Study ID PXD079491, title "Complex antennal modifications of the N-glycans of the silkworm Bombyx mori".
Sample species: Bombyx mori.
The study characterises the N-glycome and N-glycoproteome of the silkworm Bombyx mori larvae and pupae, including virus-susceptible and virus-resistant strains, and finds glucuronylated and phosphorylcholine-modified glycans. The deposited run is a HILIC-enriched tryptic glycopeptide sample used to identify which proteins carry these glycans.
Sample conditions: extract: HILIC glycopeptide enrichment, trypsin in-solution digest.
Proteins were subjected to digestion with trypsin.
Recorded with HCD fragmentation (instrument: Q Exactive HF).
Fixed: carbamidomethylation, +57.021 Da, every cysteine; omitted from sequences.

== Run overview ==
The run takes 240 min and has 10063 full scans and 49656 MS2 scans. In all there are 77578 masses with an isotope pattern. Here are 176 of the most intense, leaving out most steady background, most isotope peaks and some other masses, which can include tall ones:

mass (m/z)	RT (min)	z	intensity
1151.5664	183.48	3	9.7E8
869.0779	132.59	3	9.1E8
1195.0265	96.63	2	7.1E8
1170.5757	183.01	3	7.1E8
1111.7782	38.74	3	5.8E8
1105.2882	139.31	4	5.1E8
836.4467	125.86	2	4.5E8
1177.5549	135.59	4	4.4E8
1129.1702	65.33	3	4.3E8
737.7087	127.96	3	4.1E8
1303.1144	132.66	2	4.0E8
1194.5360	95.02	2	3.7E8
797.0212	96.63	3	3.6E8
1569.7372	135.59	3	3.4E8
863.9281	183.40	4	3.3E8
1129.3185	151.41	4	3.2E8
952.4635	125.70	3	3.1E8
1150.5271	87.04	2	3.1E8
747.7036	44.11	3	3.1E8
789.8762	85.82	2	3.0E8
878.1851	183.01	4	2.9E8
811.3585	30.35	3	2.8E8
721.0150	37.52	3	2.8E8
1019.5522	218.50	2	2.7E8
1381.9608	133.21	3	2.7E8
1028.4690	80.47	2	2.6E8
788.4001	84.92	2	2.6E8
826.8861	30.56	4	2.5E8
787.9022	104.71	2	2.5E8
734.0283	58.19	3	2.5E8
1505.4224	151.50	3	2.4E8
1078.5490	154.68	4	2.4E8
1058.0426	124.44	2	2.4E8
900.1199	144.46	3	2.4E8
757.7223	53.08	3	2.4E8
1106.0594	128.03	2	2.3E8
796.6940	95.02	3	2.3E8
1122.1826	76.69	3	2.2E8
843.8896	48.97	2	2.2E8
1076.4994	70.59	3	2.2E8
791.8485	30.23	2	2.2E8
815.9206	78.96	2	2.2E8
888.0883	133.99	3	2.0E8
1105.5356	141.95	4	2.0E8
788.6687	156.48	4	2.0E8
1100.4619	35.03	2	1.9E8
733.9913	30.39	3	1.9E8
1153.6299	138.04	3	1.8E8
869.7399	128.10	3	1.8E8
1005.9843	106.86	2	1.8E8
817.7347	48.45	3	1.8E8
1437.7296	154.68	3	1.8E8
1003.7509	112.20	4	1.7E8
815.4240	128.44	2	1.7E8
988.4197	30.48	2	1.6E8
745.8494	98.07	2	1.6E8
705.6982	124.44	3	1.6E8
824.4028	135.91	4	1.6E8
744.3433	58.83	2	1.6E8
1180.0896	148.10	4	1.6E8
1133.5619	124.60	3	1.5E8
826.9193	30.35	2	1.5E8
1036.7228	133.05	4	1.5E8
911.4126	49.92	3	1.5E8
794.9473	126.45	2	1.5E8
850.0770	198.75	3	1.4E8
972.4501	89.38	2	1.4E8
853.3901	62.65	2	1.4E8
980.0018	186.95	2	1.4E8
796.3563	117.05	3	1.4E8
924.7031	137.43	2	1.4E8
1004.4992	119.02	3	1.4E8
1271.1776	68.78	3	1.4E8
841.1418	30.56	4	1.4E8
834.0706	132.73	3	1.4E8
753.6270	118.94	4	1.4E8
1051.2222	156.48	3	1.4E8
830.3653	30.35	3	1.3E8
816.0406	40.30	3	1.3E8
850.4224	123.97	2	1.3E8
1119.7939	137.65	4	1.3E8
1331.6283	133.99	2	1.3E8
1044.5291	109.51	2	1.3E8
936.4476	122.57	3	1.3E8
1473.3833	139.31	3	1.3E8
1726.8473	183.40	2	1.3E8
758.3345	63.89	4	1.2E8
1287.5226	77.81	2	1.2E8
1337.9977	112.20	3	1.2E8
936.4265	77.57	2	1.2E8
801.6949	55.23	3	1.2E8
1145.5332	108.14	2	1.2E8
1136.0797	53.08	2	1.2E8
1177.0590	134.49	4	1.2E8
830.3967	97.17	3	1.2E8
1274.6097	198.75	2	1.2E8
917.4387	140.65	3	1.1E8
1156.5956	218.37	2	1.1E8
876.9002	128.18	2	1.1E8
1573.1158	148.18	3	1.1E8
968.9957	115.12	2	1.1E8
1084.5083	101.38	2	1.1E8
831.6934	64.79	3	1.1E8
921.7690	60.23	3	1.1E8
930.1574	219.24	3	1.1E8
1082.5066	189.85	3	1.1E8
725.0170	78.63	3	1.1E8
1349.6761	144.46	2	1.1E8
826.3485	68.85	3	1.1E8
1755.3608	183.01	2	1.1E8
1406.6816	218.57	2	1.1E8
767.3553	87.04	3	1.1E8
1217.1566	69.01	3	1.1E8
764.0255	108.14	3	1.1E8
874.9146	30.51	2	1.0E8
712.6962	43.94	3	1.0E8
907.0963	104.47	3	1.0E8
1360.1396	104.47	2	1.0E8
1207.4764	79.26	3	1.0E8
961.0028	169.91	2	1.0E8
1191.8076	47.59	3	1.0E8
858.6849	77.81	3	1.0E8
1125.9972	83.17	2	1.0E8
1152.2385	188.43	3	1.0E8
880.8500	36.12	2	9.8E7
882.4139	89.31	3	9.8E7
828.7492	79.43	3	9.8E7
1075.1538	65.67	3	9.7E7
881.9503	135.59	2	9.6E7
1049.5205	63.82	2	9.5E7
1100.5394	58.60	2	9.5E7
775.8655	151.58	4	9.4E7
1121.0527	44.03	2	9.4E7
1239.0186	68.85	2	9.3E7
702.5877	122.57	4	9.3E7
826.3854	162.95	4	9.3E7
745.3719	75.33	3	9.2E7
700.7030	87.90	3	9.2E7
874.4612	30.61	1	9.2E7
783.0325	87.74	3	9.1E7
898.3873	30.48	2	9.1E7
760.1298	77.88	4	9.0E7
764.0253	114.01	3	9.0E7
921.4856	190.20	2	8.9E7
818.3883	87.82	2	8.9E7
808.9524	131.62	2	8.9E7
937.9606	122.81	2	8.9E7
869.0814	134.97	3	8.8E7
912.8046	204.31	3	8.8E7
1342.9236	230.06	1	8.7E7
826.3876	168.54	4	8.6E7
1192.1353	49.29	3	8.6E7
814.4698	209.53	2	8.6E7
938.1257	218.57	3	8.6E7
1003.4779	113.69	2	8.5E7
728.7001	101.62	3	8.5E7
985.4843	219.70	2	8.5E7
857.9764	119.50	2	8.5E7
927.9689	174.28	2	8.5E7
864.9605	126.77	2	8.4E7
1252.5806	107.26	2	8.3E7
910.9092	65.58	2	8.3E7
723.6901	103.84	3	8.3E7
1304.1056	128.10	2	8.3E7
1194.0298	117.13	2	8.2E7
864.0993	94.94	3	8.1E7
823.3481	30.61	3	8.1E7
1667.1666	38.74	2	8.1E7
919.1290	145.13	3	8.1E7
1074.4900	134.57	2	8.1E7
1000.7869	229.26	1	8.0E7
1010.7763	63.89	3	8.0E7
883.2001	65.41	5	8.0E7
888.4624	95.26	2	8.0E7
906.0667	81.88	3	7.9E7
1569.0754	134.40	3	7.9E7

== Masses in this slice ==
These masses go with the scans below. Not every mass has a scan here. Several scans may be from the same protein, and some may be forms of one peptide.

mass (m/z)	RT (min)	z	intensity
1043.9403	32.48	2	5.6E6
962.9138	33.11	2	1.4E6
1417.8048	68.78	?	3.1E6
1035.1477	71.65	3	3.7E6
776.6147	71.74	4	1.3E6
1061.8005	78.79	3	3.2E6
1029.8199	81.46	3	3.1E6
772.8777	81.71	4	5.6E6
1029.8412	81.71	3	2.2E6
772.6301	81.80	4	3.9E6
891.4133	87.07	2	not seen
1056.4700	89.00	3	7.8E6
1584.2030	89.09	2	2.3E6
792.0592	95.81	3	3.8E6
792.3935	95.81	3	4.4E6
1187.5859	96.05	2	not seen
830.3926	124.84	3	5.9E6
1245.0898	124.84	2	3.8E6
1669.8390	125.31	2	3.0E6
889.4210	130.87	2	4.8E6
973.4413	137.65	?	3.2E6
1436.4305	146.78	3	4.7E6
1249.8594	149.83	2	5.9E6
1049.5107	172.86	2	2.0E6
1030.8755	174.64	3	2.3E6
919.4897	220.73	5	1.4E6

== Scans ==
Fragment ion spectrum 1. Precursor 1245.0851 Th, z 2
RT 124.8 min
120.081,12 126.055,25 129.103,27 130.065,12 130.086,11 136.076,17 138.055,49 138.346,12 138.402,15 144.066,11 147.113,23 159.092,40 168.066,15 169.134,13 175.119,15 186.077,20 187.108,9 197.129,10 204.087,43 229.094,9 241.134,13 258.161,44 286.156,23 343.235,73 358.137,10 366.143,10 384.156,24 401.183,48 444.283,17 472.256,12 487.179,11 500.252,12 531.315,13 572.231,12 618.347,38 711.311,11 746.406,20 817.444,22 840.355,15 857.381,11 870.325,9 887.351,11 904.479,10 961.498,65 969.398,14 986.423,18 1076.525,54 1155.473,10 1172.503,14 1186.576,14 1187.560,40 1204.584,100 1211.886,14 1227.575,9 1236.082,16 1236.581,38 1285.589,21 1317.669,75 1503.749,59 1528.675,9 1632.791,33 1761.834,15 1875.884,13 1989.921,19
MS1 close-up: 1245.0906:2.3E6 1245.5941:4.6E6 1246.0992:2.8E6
Call: WVDVNNEEWIQDGSAQSSTPVK, near certain, 99%
Identified fragments: y1 +K at 147.113; y3 +PV at 343.235; y4 +T at 444.283; y5 +S at 531.315; y6 +S at 618.347; y7 +Q at 746.406; y8 +A at 817.444; y9 +S at 904.479; y10 +G at 961.498; y11 +D at 1076.525; y12 +Q at 1204.584; y13 +I at 1317.669; y14 +W at 1503.749; y15 +E at 1632.791; y16 +E at 1761.834; y17 +N at 1875.884; y18 +N at 1989.921; b2 +WV at 286.156; b3 +D at 401.183; b4 +V at 500.252; b7 +NNE at 857.381; b8 +E at 986.423; b9 +W at 1172.503; b10 +I at 1285.589; b12 +QD at 1528.675; y1-H2O at 129.103; y1-NH3 at 130.086; y12-H2O at 1186.576; y12-NH3 at 1187.560; b6-NH3 at 711.311; b7-NH3 at 840.355; b8-NH3 at 969.398; b9-NH3 at 1155.473; a2 at 258.161; a4 at 472.256; parent-H2O++ at 1236.082; parent-NH3++ at 1236.581; internal PV-CO at 169.134; internal PV at 197.129; internal NN at 229.094; internal NNE at 358.137; internal NNEE at 487.179; immonium W at 159.092

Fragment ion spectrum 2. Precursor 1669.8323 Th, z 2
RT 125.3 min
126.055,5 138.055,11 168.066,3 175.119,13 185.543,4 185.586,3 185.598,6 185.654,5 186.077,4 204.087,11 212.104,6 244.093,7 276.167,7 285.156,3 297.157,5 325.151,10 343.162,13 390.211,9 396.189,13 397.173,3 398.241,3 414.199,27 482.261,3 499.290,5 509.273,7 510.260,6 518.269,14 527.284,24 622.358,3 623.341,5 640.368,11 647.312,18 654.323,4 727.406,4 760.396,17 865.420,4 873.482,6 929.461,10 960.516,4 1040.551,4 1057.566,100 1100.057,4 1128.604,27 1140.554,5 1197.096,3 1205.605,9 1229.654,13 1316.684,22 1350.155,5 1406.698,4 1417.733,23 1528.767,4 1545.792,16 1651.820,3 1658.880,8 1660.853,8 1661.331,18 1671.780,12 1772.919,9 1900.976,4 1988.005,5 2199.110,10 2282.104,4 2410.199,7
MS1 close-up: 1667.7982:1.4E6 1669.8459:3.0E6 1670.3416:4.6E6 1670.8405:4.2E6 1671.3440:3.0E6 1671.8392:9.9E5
Call: ENVAIISSDPNPNSQNLQTSTAPSLLEQNTR, near certain, 99%
Identified fragments: y1 +R at 175.119; y2 +T at 276.167; y3 +N at 390.211; y4 +Q at 518.269; y5 +E at 647.312; y6 +L at 760.396; y7 +L at 873.482; y8 +S at 960.516; y9 +P at 1057.566; y10 +A at 1128.604; y11 +T at 1229.654; y12 +S at 1316.684; y13 +T at 1417.733; y14 +Q at 1545.792; y15 +L at 1658.880; y16 +N at 1772.919; y17 +Q at 1900.976; y18 +S at 1988.005; y20 +PN at 2199.110; y20++ at 1100.057; y22 +PN at 2410.199; y22++ at 1205.605; y25++ +SSD at 1350.155; y26++ +I at 1406.698; b2 +EN at 244.093; b3 +V at 343.162; b4 +A at 414.199; b5 +I at 527.284; b6 +I at 640.368; b7 +S at 727.406; b9 +SD at 929.461; b11 +PN at 1140.554; b22 at 2282.104; y14-NH3 at 1528.767; y22-NH3++ at 1197.096; b3-H2O at 325.151; b4-H2O at 396.189; b4-NH3 at 397.173; b5-H2O at 509.273; b5-NH3 at 510.260; b6-H2O at 622.358; b6-NH3 at 623.341; a5 at 499.290; parent-NH3++ at 1661.331; internal PN at 212.104; internal NVA at 285.156; internal NVAI at 398.241; internal PNSQNL at 654.323

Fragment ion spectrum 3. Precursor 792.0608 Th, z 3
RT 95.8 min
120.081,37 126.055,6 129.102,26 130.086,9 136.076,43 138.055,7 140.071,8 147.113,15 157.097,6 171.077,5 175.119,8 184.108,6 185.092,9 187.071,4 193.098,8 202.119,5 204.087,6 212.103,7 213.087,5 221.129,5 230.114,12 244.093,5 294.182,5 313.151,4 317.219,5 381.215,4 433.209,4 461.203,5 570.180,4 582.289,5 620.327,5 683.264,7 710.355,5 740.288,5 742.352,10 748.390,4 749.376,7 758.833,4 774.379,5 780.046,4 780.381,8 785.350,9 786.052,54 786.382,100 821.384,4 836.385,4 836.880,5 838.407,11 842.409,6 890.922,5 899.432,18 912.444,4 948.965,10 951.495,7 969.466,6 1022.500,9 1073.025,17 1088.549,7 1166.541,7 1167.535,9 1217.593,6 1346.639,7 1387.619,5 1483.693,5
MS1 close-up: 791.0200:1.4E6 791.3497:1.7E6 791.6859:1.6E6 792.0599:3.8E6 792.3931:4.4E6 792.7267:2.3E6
Call: QTTFVNSLHEEHIQQSNSFK, near certain, 99%
Identified fragments: y1 +K at 147.113; y2 +F at 294.182; y3 +S at 381.215; y5 +SN at 582.289; y6 +Q at 710.355; y7 +Q at 838.407; y8 +I at 951.495; y9 +H at 1088.549; y10 +E at 1217.593; y11 +E at 1346.639; y12 +H at 1483.693; y12++ at 742.352; y14++ +SL at 842.409; y15++ +N at 899.432; y16++ +V at 948.965; y17++ +F at 1022.500; y18++ +T at 1073.025; b2 +QT at 230.114; y1-H2O at 129.102; y1-NH3 at 130.086; y7-NH3 at 821.384; y15-NH3++ at 890.922; b2-H2O at 212.103; b2-NH3 at 213.087; b3-H2O at 313.151; b4-NH3 at 461.203; a2 at 202.119; parent-H2O+++ at 786.052; parent-NH3+++ at 786.382; immonium F at 120.081

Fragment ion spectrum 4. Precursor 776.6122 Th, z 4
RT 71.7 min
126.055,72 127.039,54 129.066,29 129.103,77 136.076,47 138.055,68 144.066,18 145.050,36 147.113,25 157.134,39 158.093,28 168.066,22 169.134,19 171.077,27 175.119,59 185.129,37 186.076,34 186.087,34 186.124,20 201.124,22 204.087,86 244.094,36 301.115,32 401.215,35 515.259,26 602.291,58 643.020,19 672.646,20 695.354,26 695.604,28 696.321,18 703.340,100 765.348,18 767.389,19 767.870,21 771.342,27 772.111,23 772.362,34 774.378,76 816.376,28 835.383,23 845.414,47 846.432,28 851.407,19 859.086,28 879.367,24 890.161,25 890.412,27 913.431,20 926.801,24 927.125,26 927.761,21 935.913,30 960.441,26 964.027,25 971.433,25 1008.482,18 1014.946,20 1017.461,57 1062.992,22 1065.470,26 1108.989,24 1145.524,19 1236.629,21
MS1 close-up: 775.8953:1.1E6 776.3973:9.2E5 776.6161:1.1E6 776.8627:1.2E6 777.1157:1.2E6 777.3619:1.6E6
Call: IASDSENVAM[Oxidation]DEKPVVEQGAGDAATSNPER, near certain, 99%
Identified fragments: y1 +R at 175.119; y3 +PE at 401.215; y4 +N at 515.259; y5 +S at 602.291; y6 +T at 703.340; y7 +A at 774.378; y8 +A at 845.414; y9 +D at 960.441; y10 +G at 1017.461; y12 +GA at 1145.524; b2 +IA at 185.129; b8 at 816.376; b16++ at 851.407; y1-NH3 at 158.093; a2 at 157.134; parent-H2O++++ at 772.111; internal GAG at 186.087; internal AGD at 244.094; internal GAGD at 301.115; parent-H2O++++ iso1 at 772.362

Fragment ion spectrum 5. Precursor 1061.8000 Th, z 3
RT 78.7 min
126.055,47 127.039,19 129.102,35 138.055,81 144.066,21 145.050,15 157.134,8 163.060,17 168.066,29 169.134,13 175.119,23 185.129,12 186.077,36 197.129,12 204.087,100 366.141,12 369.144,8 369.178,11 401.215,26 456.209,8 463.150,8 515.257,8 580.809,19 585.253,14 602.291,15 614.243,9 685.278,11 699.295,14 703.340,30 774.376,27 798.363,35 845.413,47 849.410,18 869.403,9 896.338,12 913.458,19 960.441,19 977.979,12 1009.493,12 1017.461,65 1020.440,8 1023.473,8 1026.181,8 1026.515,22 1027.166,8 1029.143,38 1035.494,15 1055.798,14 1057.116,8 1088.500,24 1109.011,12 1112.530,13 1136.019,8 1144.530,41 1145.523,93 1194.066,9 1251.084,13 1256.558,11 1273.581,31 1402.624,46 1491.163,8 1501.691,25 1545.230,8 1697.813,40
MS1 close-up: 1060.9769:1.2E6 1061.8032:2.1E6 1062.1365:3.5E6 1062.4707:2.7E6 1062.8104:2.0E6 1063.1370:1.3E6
Against scan 4, the neutral mass is about 79.96 Da heavier. Recurring here: scan 4's y4, y5, y6, y7, y8, y9, y10 and y12. Shifted by that mass: scan 4's b8 to 896.338.
Call: IAS[Phospho]DSENVAM[Oxidation]DEKPVVEQGAGDAATSNPER, likely, 65%; IASDS[Phospho]ENVAM[Oxidation]DEKPVVEQGAGDAATSNPER, long shot, 35%
The fragments leave the site open.
Identified fragments (first sequence): y1 +R at 175.119; y3 +PE at 401.215; y4 +N at 515.257; y5 +S at 602.291; y6 +T at 703.340; y7 +A at 774.376; y8 +A at 845.413; y9 +D at 960.441; y10 +G at 1017.461; y11 +A at 1088.500; y12 +G at 1145.523; y13 +Q at 1273.581; y14 +E at 1402.624; y15 +V at 1501.691; y17 +PV at 1697.813; y17++ at 849.410; y18++ +K at 913.458; y19++ +E at 977.979; y20++ +D at 1035.494; y21++ +M[Oxidation] at 1109.011; y22++ +A at 1144.530; y23++ +V at 1194.066; y24++ +N at 1251.084; b2 +IA at 185.129; b8 at 896.338; y13-NH3 at 1256.558; y22-CH4SO++ at 1112.530; y22-NH3++ at 1136.019; b4-H3PO4 at 369.178; b5-H3PO4 at 456.209; b6-H3PO4 at 585.253; b7-H3PO4 at 699.295; b8-H3PO4 at 798.363; b9-H3PO4 at 869.403; a2 at 157.134; parent-H3PO4+++ at 1029.143; parent-H2O+++ at 1055.798; internal PV-CO at 169.134; internal PV at 197.129; internal AM[Oxidation]DE at 463.150

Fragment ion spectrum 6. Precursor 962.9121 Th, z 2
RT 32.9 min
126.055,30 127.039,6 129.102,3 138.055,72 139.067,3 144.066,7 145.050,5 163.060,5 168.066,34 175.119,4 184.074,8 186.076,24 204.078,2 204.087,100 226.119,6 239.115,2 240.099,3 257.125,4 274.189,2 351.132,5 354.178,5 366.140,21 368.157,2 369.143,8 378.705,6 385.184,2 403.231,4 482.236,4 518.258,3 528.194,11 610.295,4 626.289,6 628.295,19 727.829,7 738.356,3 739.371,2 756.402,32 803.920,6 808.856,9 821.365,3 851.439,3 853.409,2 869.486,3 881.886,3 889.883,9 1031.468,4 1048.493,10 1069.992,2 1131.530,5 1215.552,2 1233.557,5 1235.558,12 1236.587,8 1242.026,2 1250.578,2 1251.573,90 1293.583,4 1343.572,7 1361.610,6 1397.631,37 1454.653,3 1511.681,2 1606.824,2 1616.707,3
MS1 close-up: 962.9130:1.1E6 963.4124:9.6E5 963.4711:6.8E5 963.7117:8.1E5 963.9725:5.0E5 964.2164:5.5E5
Call: LN[Glycan:HexNAc2Hex2Fuc1]STDDEVR, very likely, 90%
Identified fragments: y1 +R at 175.119; y2 +V at 274.189; y3 +E at 403.231; y4 +D at 518.258; y7 +STD at 821.365; oxonium HexNAc fragment at 138.055; oxonium HexNAc fragment at 144.066; oxonium HexNAc-2H2O at 168.066; oxonium HexNAc-H2O at 186.076; oxonium HexNAc at 204.087; oxonium HexHexNAc at 366.140; oxonium Hex2HexNAc at 528.194; Y1++ at 626.289; Y2++ at 727.829; Y3++ at 808.856; Y4++ at 889.883; Y0 at 1048.493; Y1 at 1251.573; Y1+Fuc at 1397.631; Y2 at 1454.653; Y3 at 1616.707

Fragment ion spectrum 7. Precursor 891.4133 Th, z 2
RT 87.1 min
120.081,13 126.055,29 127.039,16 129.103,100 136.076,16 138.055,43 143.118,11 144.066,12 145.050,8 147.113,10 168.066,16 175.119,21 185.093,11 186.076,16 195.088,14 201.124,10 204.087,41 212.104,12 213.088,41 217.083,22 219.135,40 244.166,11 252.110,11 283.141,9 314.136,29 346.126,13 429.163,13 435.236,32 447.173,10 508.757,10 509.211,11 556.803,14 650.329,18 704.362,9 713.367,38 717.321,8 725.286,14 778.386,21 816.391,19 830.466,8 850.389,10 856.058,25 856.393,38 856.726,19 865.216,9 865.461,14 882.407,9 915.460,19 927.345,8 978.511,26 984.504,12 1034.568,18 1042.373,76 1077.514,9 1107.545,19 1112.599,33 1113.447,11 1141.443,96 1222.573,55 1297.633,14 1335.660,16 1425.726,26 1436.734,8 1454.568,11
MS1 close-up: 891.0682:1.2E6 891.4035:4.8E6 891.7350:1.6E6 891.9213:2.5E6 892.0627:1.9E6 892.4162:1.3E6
Call: TDETIDESIQSQPYR, near certain, 99%
Identified fragments: y1 +R at 175.119; y3 +PY at 435.236; y5 +SQ at 650.329; y6 +Q at 778.386; y8 +SI at 978.511; y9 +E at 1107.545; y10 +D at 1222.573; y11 +I at 1335.660; b2 +TD at 217.083; b3 +E at 346.126; b4 +T at 447.173; b4-H2O at 429.163; parent-H2O++ at 882.407; immonium Y at 136.076

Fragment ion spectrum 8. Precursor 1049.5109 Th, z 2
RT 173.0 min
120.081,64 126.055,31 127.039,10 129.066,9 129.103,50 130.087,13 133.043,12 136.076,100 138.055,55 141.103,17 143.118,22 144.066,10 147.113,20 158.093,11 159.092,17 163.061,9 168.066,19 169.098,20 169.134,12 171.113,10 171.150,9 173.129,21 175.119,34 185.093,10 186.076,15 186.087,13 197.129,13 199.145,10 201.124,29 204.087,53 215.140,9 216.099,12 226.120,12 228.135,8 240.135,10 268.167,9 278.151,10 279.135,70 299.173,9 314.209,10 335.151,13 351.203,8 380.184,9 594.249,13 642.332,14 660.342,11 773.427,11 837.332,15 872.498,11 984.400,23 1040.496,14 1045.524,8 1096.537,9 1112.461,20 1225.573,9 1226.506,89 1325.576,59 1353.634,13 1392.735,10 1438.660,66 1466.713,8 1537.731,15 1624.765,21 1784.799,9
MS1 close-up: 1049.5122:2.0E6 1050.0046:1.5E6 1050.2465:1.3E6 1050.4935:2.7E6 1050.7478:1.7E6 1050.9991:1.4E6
Call: SLLCSVLVNQFNECVCR, near certain, 99%
Identified fragments: y1 +R at 175.119; y2 +C at 335.151; y4 +CV at 594.249; y6 +NE at 837.332; y7 +F at 984.400; y8 +Q at 1112.461; y9 +N at 1226.506; y10 +V at 1325.576; y11 +L at 1438.660; y12 +V at 1537.731; y13 +S at 1624.765; y14 +C at 1784.799; b2 +SL at 201.124; b3 +L at 314.209; b6 +CSV at 660.342; b7 +L at 773.427; b8 +V at 872.498; y1-NH3 at 158.093; b6-H2O at 642.332; a2 at 173.129; parent-H2O++ at 1040.496; immonium F at 120.081; immonium C(cam) at 133.043

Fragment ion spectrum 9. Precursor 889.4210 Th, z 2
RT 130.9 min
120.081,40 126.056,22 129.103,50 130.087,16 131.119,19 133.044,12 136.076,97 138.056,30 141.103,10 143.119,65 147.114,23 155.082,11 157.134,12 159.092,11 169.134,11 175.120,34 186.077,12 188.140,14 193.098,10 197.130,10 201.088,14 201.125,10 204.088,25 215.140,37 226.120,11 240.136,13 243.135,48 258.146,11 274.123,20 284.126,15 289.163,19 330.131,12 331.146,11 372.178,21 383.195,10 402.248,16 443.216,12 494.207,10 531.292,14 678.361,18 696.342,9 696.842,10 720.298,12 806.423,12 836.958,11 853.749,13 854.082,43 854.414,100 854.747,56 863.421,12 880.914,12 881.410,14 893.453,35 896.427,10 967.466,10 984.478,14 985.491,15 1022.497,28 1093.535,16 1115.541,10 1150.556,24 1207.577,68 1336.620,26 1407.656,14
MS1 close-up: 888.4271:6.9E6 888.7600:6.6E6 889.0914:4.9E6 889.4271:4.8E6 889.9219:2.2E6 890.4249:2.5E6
Call: no confident match
Several fragments fit a peptide of similar m/z: LEEAEGGAESQFEINR [z=2] - y1 at 175.120; b2 at 243.135; y2 at 289.163; b3 at 372.178; y3 at 402.248; b4 at 443.216; y4 at 531.292; y5 at 678.361; y7 at 893.453; y8 at 1022.497; y10 at 1150.556; y11 at 1207.577; y12 at 1336.620; y13 at 1407.656

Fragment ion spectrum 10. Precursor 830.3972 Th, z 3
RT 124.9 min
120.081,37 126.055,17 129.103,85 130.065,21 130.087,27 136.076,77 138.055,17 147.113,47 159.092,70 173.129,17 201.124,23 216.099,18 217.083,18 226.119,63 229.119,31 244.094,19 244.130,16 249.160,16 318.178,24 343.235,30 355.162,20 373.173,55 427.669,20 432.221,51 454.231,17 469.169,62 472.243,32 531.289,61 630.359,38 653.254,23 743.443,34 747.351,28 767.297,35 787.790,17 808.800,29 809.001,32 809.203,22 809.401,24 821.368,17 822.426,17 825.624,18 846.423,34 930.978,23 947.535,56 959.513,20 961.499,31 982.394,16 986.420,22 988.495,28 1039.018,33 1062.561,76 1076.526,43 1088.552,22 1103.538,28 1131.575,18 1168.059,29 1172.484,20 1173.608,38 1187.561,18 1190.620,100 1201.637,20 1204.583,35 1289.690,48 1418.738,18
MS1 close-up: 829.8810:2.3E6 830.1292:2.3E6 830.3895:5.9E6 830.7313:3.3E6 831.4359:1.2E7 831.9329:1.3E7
The same neutral mass as scan 1, in a different charge state and at about the same time. Recurring here: scan 1's b8, y1, y3, y10, y11 and y12.
Call: WVDVNNEEWIQDGSAQSSTPVK, very likely, 90%
Identified fragments: y1 +K at 147.113; y3 +PV at 343.235; y10 at 961.499; y11 +D at 1076.526; y12 +Q at 1204.583; b8 at 986.420; y1-H2O at 129.103; y1-NH3 at 130.087; y10-H2O++ at 472.243; y12-NH3 at 1187.561; immonium W at 159.092

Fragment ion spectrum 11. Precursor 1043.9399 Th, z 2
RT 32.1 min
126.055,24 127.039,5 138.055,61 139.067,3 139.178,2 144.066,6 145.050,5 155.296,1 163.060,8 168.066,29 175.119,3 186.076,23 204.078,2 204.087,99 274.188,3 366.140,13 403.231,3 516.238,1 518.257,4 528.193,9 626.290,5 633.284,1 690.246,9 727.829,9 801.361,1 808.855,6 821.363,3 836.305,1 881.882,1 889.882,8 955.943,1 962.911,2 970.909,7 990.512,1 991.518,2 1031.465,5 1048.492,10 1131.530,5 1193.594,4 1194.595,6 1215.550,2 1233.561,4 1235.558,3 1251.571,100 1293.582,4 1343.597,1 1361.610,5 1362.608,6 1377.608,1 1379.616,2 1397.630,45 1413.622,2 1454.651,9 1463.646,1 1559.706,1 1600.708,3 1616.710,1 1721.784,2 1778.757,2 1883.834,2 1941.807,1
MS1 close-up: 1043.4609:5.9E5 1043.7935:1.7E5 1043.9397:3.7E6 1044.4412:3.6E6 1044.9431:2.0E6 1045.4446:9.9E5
Call: LN[Glycan:HexNAc2Hex3Fuc1]STDDEVR, very likely, 90%
Identified fragments: y1 +R at 175.119; y2 +V at 274.188; y3 +E at 403.231; y4 +D at 518.257; y5 +D at 633.284; y7 +ST at 821.363; oxonium HexNAc fragment at 138.055; oxonium HexNAc fragment at 144.066; oxonium HexNAc-2H2O at 168.066; oxonium HexNAc-H2O at 186.076; oxonium HexNAc at 204.087; oxonium HexHexNAc at 366.140; oxonium Hex2HexNAc at 528.193; Y1++ at 626.290; Y2++ at 727.829; Y3++ at 808.855; Y4++ at 889.882; Y5++ at 970.909; Y0 at 1048.492; Y1 at 1251.571; Y1+Fuc at 1397.630; Y2 at 1454.651; Y2+Fuc at 1600.708; Y3 at 1616.710; Y4 at 1778.757

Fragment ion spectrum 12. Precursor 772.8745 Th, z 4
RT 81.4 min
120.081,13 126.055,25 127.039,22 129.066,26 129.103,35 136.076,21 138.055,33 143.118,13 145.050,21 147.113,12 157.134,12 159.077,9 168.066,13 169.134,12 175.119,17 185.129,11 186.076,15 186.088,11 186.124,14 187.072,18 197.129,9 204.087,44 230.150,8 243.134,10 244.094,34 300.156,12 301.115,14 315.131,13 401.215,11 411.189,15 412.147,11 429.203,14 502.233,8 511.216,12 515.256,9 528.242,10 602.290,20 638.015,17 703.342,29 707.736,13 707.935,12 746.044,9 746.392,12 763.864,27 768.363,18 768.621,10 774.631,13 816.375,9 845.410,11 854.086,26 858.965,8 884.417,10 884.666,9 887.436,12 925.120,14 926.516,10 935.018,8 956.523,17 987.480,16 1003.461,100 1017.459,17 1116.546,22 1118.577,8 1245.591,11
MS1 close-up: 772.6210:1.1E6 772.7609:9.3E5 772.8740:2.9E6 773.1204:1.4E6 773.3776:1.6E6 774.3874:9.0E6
Call: IASDSENVAMDEKPVVEQGAGDAATSNPER as its M+1 isotope, very likely, 85%
Identified fragments: y1 +R at 175.119; y3 +PE at 401.215; y4 +N at 515.256; y5 +S at 602.290; y6 +T at 703.342; y8 +AA at 845.410; y10 +GD at 1017.459; b2 +IA at 185.129; b8 at 816.375; a2 at 157.134

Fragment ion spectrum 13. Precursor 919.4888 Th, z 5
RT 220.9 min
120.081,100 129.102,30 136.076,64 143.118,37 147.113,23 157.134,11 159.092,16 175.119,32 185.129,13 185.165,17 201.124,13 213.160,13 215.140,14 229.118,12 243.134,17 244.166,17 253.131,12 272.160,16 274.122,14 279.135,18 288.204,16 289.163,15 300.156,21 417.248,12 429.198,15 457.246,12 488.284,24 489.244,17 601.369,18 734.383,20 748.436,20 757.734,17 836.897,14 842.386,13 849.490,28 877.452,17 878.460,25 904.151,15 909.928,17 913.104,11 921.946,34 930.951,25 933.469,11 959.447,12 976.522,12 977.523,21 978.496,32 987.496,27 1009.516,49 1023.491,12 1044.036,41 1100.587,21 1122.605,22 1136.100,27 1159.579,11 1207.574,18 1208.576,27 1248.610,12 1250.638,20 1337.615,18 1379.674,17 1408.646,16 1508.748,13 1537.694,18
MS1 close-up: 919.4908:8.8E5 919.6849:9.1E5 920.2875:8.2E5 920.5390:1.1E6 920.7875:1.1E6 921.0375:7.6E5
Call: ELEVPHFHHELVYETILLALETINSGVEEQLCTFLAELR as its M+1 isotope, very likely, 90%; ELEVPHFHHELVYETILLALETIN[Deamidated]SGVEEQLCTFLAELR, long shot, 5%
Deamidation and a 13C precursor both add about 1 Da.
Identified fragments (first sequence): y1 +R at 175.119; y2 +L at 288.204; y3 +E at 417.248; y4 +A at 488.284; y5 +L at 601.369; y6 +F at 748.436; y7 +T at 849.490; y8 +C at 1009.516; y9 +L at 1122.605; y12 +EEQ at 1508.748; y16++ at 933.469; b2 +EL at 243.134; b12++ at 734.383; b15++ +YET at 930.951; b16++ +I at 987.496; b17++ +L at 1044.036; b18++ +L at 1100.587; b19++ +A at 1136.100; b19+++ at 757.734; b15-H2O++ at 921.946; b16-H2O++ at 978.496; a2 at 215.140; internal LA-CO at 157.134; internal LA at 185.129; internal LV-CO at 185.165; internal EV-CO at 201.124; internal LV at 213.160; internal EV at 229.118; internal LC at 274.122; immonium F at 120.081; immonium Y at 136.076

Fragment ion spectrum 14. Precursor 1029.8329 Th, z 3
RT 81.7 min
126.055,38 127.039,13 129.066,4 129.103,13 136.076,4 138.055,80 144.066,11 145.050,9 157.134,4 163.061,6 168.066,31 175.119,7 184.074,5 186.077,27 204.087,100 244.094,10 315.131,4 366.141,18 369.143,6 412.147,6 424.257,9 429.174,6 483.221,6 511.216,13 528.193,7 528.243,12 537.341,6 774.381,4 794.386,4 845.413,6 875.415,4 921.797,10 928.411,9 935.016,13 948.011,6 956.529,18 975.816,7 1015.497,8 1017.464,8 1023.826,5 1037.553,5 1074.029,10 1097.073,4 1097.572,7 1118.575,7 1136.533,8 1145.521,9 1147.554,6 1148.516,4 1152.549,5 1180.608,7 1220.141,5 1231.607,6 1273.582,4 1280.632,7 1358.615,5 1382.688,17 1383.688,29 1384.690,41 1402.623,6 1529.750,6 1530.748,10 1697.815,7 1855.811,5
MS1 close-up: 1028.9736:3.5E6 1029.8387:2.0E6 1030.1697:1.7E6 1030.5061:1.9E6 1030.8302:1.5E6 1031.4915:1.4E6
Compared with scan 4, the neutral mass is about 15.94 Da lighter. Shared peaks include that scan's y1, y7, y8, y10 and y12.
Call: IASDSENVAMDEKPVVEQGAGDAATSNPER, very likely, 90%
Identified fragments: y1 +R at 175.119; y7 at 774.381; y8 +A at 845.413; y10 +GD at 1017.464; y12 +GA at 1145.521; y13 +Q at 1273.582; y14 +E at 1402.623; y17 +PVV at 1697.815; y22++ at 1136.533; a2 at 157.134

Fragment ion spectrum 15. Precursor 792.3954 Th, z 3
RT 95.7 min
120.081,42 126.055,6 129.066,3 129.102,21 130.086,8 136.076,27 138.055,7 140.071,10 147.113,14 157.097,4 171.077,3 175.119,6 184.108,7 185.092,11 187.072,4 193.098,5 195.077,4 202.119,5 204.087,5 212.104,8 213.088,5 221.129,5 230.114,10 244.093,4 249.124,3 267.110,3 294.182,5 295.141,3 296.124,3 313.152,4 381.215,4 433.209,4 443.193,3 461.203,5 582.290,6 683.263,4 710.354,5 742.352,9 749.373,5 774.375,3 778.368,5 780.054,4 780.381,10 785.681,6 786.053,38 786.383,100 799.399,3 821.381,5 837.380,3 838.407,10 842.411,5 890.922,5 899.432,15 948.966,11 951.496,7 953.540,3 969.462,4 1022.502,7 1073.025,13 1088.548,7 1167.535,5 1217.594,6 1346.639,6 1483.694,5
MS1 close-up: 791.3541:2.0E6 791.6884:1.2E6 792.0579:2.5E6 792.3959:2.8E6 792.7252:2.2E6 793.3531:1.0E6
Call: QTTFVNSLHEEHIQQSNSFK as its M+1 isotope, near certain, 99%
Identified fragments: y1 +K at 147.113; y2 +F at 294.182; y3 +S at 381.215; y5 +SN at 582.290; y6 +Q at 710.354; y7 +Q at 838.407; y8 +I at 951.496; y9 +H at 1088.548; y10 +E at 1217.594; y11 +E at 1346.639; y12 +H at 1483.694; y12++ at 742.352; y14++ +SL at 842.411; y15++ +N at 899.432; y16++ +V at 948.966; y17++ +F at 1022.502; y18++ +T at 1073.025; y19+++ +T at 749.373; b2 +QT at 230.114; b7 at 778.368; y1-H2O at 129.102; y1-NH3 at 130.086; y7-NH3 at 821.381; y15-NH3++ at 890.922; b2-H2O at 212.104; b2-NH3 at 213.088; b3-H2O at 313.152; b4-NH3 at 461.203; a2 at 202.119; parent-H2O+++ at 786.053; parent-NH3+++ at 786.383; internal TF-CO at 221.129; internal TF at 249.124; internal HE at 267.110; immonium F at 120.081

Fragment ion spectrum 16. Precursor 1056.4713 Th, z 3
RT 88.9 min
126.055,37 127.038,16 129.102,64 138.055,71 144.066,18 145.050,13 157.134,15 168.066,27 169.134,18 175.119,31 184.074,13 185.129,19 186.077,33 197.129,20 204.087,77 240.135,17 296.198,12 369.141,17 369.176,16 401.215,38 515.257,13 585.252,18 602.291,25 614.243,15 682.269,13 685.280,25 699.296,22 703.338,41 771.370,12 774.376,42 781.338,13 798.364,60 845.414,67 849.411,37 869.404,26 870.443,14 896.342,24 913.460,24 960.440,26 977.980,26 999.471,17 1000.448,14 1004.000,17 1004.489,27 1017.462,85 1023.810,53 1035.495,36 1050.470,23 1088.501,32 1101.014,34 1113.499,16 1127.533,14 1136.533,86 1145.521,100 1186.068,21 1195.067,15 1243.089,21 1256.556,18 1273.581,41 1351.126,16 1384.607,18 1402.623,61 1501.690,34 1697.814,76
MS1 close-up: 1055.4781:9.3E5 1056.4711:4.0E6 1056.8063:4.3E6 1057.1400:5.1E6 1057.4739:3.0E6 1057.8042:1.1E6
Against scan 14, the neutral mass is about 79.92 Da heavier. Shared peaks include scan 14's y7, y8, y10, y12, y13, y14, y17 and y22++.
Call: IAS[Phospho]DSENVAMDEKPVVEQGAGDAATSNPER, very likely, 85%; IASDS[Phospho]ENVAMDEKPVVEQGAGDAATSNPER, long shot, 15%
The fragments leave the site open.
Identified fragments (first sequence): y1 +R at 175.119; y3 +PE at 401.215; y4 +N at 515.257; y5 +S at 602.291; y6 +T at 703.338; y7 +A at 774.376; y8 +A at 845.414; y9 +D at 960.440; y10 +G at 1017.462; y11 +A at 1088.501; y12 +G at 1145.521; y13 +Q at 1273.581; y14 +E at 1402.623; y15 +V at 1501.690; y17 +PV at 1697.814; y17++ at 849.411; y18++ +K at 913.460; y19++ +E at 977.980; y20++ +D at 1035.495; y21++ +M at 1101.014; y22++ +A at 1136.533; y23++ +V at 1186.068; y24++ +N at 1243.089; y26++ +SE at 1351.126; b2 +IA at 185.129; b8 at 896.342; y13-NH3 at 1256.556; y14-H2O at 1384.607; y22-H2O++ at 1127.533; b4-H3PO4 at 369.176; b6-H3PO4 at 585.252; b7-H3PO4 at 699.296; b8-H3PO4 at 798.364; b9-H3PO4 at 869.404; b10-H3PO4 at 1000.448; a2 at 157.134; parent-H3PO4+++ at 1023.810; parent-H2O+++ at 1050.470; internal PV-CO at 169.134; internal PV at 197.129; internal PVV at 296.198

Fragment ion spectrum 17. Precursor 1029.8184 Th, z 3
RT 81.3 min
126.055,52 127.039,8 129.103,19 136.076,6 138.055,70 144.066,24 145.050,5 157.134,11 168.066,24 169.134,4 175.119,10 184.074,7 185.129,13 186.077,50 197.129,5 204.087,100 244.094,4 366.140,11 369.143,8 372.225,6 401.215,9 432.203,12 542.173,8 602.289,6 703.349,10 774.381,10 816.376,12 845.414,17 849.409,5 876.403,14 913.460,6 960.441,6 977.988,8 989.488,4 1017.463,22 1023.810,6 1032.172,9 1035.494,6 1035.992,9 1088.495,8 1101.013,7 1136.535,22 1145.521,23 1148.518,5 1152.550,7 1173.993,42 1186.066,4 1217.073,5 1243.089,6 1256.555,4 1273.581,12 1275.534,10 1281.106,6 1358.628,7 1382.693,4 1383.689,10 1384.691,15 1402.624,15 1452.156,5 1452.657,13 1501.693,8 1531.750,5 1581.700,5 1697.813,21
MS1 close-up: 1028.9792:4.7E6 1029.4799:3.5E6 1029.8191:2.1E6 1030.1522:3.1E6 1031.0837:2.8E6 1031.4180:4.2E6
Same precursor as scan 14 and at about the same time. The peaks in common include that scan's y7, y8, y10, y12, y13, y14, y17 and y22++.
Call: IASDSENVAMDEKPVVEQGAGDAATSNPER, near certain, 99%
Identified fragments: y1 +R at 175.119; y3 +PE at 401.215; y5 +SN at 602.289; y7 +AT at 774.381; y8 +A at 845.414; y9 +D at 960.441; y10 +G at 1017.463; y11 +A at 1088.495; y12 +G at 1145.521; y13 +Q at 1273.581; y14 +E at 1402.624; y15 +V at 1501.693; y17 +PV at 1697.813; y17++ at 849.409; y18++ +K at 913.460; y19++ +E at 977.988; y20++ +D at 1035.494; y21++ +M at 1101.013; y22++ +A at 1136.535; y23++ +V at 1186.066; y24++ +N at 1243.089; y28++ at 1452.156; b2 +IA at 185.129; b8 at 816.376; b20++ at 1035.992; y13-NH3 at 1256.555; b23-H2O++ at 1148.518; a2 at 157.134; parent-H2O+++ at 1023.810; internal AGD at 244.094; y28++ iso1 at 1452.657

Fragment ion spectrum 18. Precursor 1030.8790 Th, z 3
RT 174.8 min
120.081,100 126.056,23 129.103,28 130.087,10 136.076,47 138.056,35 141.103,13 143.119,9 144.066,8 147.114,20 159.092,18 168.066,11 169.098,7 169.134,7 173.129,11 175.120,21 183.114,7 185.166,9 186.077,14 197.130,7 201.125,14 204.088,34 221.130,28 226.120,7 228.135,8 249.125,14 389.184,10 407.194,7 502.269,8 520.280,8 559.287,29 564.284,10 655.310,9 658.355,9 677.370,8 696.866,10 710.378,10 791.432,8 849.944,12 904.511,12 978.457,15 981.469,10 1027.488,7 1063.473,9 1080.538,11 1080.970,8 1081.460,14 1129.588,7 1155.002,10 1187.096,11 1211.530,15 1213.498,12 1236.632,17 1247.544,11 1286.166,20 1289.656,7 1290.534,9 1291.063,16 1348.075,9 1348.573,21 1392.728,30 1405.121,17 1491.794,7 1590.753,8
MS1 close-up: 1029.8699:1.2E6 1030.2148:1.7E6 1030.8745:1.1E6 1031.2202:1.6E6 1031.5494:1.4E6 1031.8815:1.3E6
Call: TFTGIVVDSGDGVTHIVPVAEGYVIGSCIK, very likely, 90%
Identified fragments: y1 +K at 147.114; y5 at 564.284; y6 +I at 677.370; y13 at 1392.728; y13++ at 696.866; y14 +V at 1491.794; y22++ at 1129.588; y23++ +D at 1187.096; y24++ +V at 1236.632; y25++ +V at 1286.166; b2 +TF at 249.125; b4 +TG at 407.194; b5 +I at 520.280; b17++ at 849.944; y1-H2O at 129.103; y1-NH3 at 130.087; b4-H2O at 389.184; b5-H2O at 502.269; a2 at 221.130; immonium F at 120.081; immonium Y at 136.076

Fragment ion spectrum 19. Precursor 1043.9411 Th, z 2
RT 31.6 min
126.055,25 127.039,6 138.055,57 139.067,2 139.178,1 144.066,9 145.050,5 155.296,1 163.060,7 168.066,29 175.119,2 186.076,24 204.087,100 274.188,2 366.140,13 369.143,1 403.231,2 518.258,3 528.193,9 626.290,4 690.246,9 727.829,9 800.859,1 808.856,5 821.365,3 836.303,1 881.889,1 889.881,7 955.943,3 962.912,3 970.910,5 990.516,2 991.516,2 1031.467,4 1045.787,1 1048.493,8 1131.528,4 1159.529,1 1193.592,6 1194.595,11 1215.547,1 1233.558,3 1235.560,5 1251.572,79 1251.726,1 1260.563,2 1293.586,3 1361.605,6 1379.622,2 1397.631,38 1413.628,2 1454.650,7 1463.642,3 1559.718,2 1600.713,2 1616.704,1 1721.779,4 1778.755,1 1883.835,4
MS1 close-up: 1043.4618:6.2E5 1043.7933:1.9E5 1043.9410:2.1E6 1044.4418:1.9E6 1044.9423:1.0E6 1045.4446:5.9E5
Call: LN[Glycan:HexNAc2Hex3Fuc1]STDDEVR, very likely, 90%
Identified fragments: y1 +R at 175.119; y2 +V at 274.188; y3 +E at 403.231; y4 +D at 518.258; y7 +STD at 821.365; oxonium HexNAc fragment at 138.055; oxonium HexNAc fragment at 144.066; oxonium HexNAc-2H2O at 168.066; oxonium HexNAc-H2O at 186.076; oxonium HexNAc at 204.087; oxonium HexHexNAc at 366.140; oxonium Hex2HexNAc at 528.193; Y1++ at 626.290; Y2++ at 727.829; Y2+Fuc++ at 800.859; Y3++ at 808.856; Y4++ at 889.881; Y5++ at 970.910; Y0 at 1048.493; Y1 at 1251.572; Y1+Fuc at 1397.631; Y2 at 1454.650; Y2+Fuc at 1600.713; Y3 at 1616.704; Y4 at 1778.755

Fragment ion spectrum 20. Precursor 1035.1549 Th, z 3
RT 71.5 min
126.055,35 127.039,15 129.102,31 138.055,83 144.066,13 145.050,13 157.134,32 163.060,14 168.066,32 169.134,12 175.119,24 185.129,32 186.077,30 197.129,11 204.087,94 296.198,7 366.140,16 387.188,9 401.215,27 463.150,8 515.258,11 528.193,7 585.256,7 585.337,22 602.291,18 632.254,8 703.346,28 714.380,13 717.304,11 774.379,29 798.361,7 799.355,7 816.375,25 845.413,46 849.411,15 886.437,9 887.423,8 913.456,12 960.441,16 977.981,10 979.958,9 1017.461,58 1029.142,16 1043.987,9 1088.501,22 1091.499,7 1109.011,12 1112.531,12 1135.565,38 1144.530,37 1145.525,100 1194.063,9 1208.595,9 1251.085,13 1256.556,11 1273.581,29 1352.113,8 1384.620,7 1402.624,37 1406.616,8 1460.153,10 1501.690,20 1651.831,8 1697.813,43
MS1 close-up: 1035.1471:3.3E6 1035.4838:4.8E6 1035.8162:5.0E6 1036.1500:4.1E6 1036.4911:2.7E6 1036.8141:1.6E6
Same neutral mass as scan 4, in a different charge state and at about the same time. Shared peaks include scan 4's y3, y4, y5, y7, y8, y9, y10 and y12.
Call: IASDSENVAM[Oxidation]DEKPVVEQGAGDAATSNPER, near certain, 99%
Identified fragments: y1 +R at 175.119; y3 +PE at 401.215; y4 +N at 515.258; y5 +S at 602.291; y7 +AT at 774.379; y8 +A at 845.413; y9 +D at 960.441; y10 +G at 1017.461; y11 +A at 1088.501; y12 +G at 1145.525; y13 +Q at 1273.581; y14 +E at 1402.624; y15 +V at 1501.690; y17 +PV at 1697.813; y17++ at 849.411; y18++ +K at 913.456; y19++ +E at 977.981; y21++ +M[Oxidation]D at 1109.011; y22++ +A at 1144.530; y23++ +V at 1194.063; y24++ +N at 1251.085; y28++ at 1460.153; b2 +IA at 185.129; b4 +SD at 387.188; b7 +SEN at 717.304; b8 +V at 816.375; b13 at 1406.616; b18++ at 979.958; b20++ +GA at 1043.987; b27++ at 1352.113; y13-NH3 at 1256.556; y14-H2O at 1384.620; y22-CH4SO++ at 1112.531; b6-H2O at 585.256; b8-H2O at 798.361; b8-NH3 at 799.355; a2 at 157.134; parent-H2O+++ at 1029.142; internal PV-CO at 169.134; internal PV at 197.129; internal PVV at 296.198; internal AM[Oxidation]DE at 463.150

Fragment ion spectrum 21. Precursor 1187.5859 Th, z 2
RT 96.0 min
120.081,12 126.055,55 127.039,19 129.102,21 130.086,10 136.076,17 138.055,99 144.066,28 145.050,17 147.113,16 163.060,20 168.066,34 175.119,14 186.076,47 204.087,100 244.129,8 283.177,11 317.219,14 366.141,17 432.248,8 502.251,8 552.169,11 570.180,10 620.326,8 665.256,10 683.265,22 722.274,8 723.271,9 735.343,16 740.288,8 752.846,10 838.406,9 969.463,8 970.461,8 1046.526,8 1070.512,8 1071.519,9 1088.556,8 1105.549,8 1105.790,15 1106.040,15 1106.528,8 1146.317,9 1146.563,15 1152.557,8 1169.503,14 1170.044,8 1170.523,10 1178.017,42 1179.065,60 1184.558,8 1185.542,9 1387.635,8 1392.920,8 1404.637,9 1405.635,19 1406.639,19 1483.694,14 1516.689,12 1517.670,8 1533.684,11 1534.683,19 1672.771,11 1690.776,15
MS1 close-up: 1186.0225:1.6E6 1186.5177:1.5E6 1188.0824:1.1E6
Same neutral mass as scan 3, at another charge and at about the same time. Shared peaks include scan 3's y1, y7, y9 and y12.
Call: QTTFVNSLHEEHIQQSNSFK, toss-up, 60%
Identified fragments: y1 +K at 147.113; y7 at 838.406; y9 +HI at 1088.556; y12 +HEE at 1483.694; y1-H2O at 129.102; y1-NH3 at 130.086; y9-NH3 at 1071.519; b12-H2O at 1405.635; b12-NH3 at 1406.639; parent-NH3++ at 1179.065; immonium F at 120.081

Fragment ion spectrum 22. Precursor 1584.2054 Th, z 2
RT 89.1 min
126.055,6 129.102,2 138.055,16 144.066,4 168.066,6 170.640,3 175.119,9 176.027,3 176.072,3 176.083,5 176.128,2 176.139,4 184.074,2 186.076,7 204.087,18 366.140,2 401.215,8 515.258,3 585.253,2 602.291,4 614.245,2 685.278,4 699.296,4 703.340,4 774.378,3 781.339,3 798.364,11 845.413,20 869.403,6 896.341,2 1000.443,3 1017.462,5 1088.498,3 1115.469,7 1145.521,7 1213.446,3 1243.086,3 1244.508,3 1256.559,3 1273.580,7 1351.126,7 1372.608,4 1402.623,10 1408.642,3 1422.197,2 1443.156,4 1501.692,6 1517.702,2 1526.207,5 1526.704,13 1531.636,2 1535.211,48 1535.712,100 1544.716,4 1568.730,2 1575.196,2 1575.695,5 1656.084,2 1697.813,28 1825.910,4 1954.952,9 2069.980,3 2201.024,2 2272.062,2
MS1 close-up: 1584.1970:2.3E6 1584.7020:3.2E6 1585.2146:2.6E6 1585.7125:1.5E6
Same neutral mass as scan 16, at another charge and at about the same time. Shared peaks include that scan's y11, y12, y13, y14, y15, y17, y24++ and y26++.
Call: IAS[Phospho]DSENVAMDEKPVVEQGAGDAATSNPER, very likely, 95%
Identified fragments: y1 +R at 175.119; y3 +PE at 401.215; y4 +N at 515.258; y5 +S at 602.291; y6 +T at 703.340; y7 +A at 774.378; y8 +A at 845.413; y10 +GD at 1017.462; y11 +A at 1088.498; y12 +G at 1145.521; y13 +Q at 1273.580; y14 +E at 1402.623; y15 +V at 1501.692; y17 +PV at 1697.813; y18 +K at 1825.910; y19 +E at 1954.952; y20 +D at 2069.980; y21 +M at 2201.024; y22 +A at 2272.062; y24++ +NV at 1243.086; y26++ +SE at 1351.126; y27++ +D at 1408.642; b8 at 896.341; b11 +AMD at 1213.446; y13-NH3 at 1256.559; y28-H3PO4++ at 1443.156; b6-H3PO4 at 585.253; b7-H3PO4 at 699.296; b8-H3PO4 at 798.364; b9-H3PO4 at 869.403; b10-H3PO4 at 1000.443; b11-H3PO4 at 1115.469; b12-H3PO4 at 1244.508; b13-H3PO4 at 1372.608; b15-H3PO4 at 1568.730; parent-H3PO4++ at 1535.211; parent-H2O++ at 1575.196; parent-NH3++ at 1575.695; parent-H3PO4++ iso1 at 1535.712

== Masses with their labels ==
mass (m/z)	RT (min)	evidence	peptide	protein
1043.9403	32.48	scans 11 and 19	LN[Glycan:HexNAc2Hex3Fuc1]STDDEVR	Uncharacterized protein (A0A8R1WP85)
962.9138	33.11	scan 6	LN[Glycan:HexNAc2Hex2Fuc1]STDDEVR	Uncharacterized protein (A0A8R1WP85)
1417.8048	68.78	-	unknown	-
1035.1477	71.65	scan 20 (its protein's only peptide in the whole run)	IASDSENVAM[Oxidation]DEKPVVEQGAGDAATSNPER	Programmed cell death protein 4 (A0A8R2M764) (rests on one peptide)
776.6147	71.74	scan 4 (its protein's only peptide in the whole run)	IASDSENVAM[Oxidation]DEKPVVEQGAGDAATSNPER	Programmed cell death protein 4 (A0A8R2M764) (rests on one peptide)
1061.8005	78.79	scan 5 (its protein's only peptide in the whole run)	IAS[Phospho]DSENVAM[Oxidation]DEKPVVEQGAGDAATSNPER (site uncertain)	Programmed cell death protein 4 (A0A8R2M764) (rests on one peptide)
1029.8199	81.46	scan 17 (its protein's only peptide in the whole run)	IASDSENVAMDEKPVVEQGAGDAATSNPER	Programmed cell death protein 4 (A0A8R2M764) (rests on one peptide)
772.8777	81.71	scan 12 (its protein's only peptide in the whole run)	IASDSENVAMDEKPVVEQGAGDAATSNPER as its M+1 isotope	Programmed cell death protein 4 (A0A8R2M764) (rests on one peptide)
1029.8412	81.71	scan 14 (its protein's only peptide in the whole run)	IASDSENVAMDEKPVVEQGAGDAATSNPER	Programmed cell death protein 4 (A0A8R2M764) (rests on one peptide)
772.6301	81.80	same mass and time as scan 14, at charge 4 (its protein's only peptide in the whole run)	IASDSENVAMDEKPVVEQGAGDAATSNPER	Programmed cell death protein 4 (A0A8R2M764) (rests on one peptide)
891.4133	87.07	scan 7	TDETIDESIQSQPYR	PDZ domain-containing protein (A0A8R2G881)
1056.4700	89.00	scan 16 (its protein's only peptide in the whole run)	IAS[Phospho]DSENVAMDEKPVVEQGAGDAATSNPER (site uncertain)	Programmed cell death protein 4 (A0A8R2M764) (rests on one peptide)
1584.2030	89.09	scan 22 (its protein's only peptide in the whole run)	IAS[Phospho]DSENVAMDEKPVVEQGAGDAATSNPER	Programmed cell death protein 4 (A0A8R2M764) (rests on one peptide)
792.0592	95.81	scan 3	QTTFVNSLHEEHIQQSNSFK	PDZ domain-containing protein (A0A8R2G881)
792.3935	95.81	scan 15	QTTFVNSLHEEHIQQSNSFK as its M+1 isotope	PDZ domain-containing protein (A0A8R2G881)
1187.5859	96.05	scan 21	QTTFVNSLHEEHIQQSNSFK (uncertain)	PDZ domain-containing protein (A0A8R2G881), if the peptide is right
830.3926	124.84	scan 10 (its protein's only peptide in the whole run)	WVDVNNEEWIQDGSAQSSTPVK	Class II aldolase/adducin N-terminal domain-containing protein (A0A8R2RAS1) (rests on one peptide)
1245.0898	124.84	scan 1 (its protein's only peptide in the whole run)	WVDVNNEEWIQDGSAQSSTPVK	Class II aldolase/adducin N-terminal domain-containing protein (A0A8R2RAS1) (rests on one peptide)
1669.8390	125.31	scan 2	ENVAIISSDPNPNSQNLQTSTAPSLLEQNTR	Uncharacterized protein (A0A8R1WP85)
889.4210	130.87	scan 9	unknown	-
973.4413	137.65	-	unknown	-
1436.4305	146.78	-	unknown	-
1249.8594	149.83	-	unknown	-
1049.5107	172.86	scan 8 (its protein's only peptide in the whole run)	SLLCSVLVNQFNECVCR	MICOS complex subunit MIC19 (A0A8R2AIC7) (rests on one peptide)
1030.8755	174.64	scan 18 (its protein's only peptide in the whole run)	TFTGIVVDSGDGVTHIVPVAEGYVIGSCIK	Actin-related protein 3 (A0A8R1WLE4) (rests on one peptide)
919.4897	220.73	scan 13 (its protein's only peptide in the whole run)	ELEVPHFHHELVYETILLALETINSGVEEQLCTFLAELR as its M+1 isotope	Programmed cell death protein 4 (A0A8R2M764) (rests on one peptide)

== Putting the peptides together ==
- Scans 2, 6, 11 and 19: 2 peptides of Uncharacterized protein (101736296, A0A8R1WP85). These scans cover residues 92-100 and 160-190 of its 546 residues.
- Scans 3, 7 and 15: 2 peptides of PDZ domain-containing protein (A0A8R2G881). These scans cover residues 195-209 and 366-385 of its 397 residues. Scan 21 may belong here too.
- Scans 4, 5, 12, 13, 14, 16, 17, 20 and 22: 2 peptides of Programmed cell death protein 4 (A0A8R2M764). These scans cover residues 6-35 and 323-361 of its 443 residues.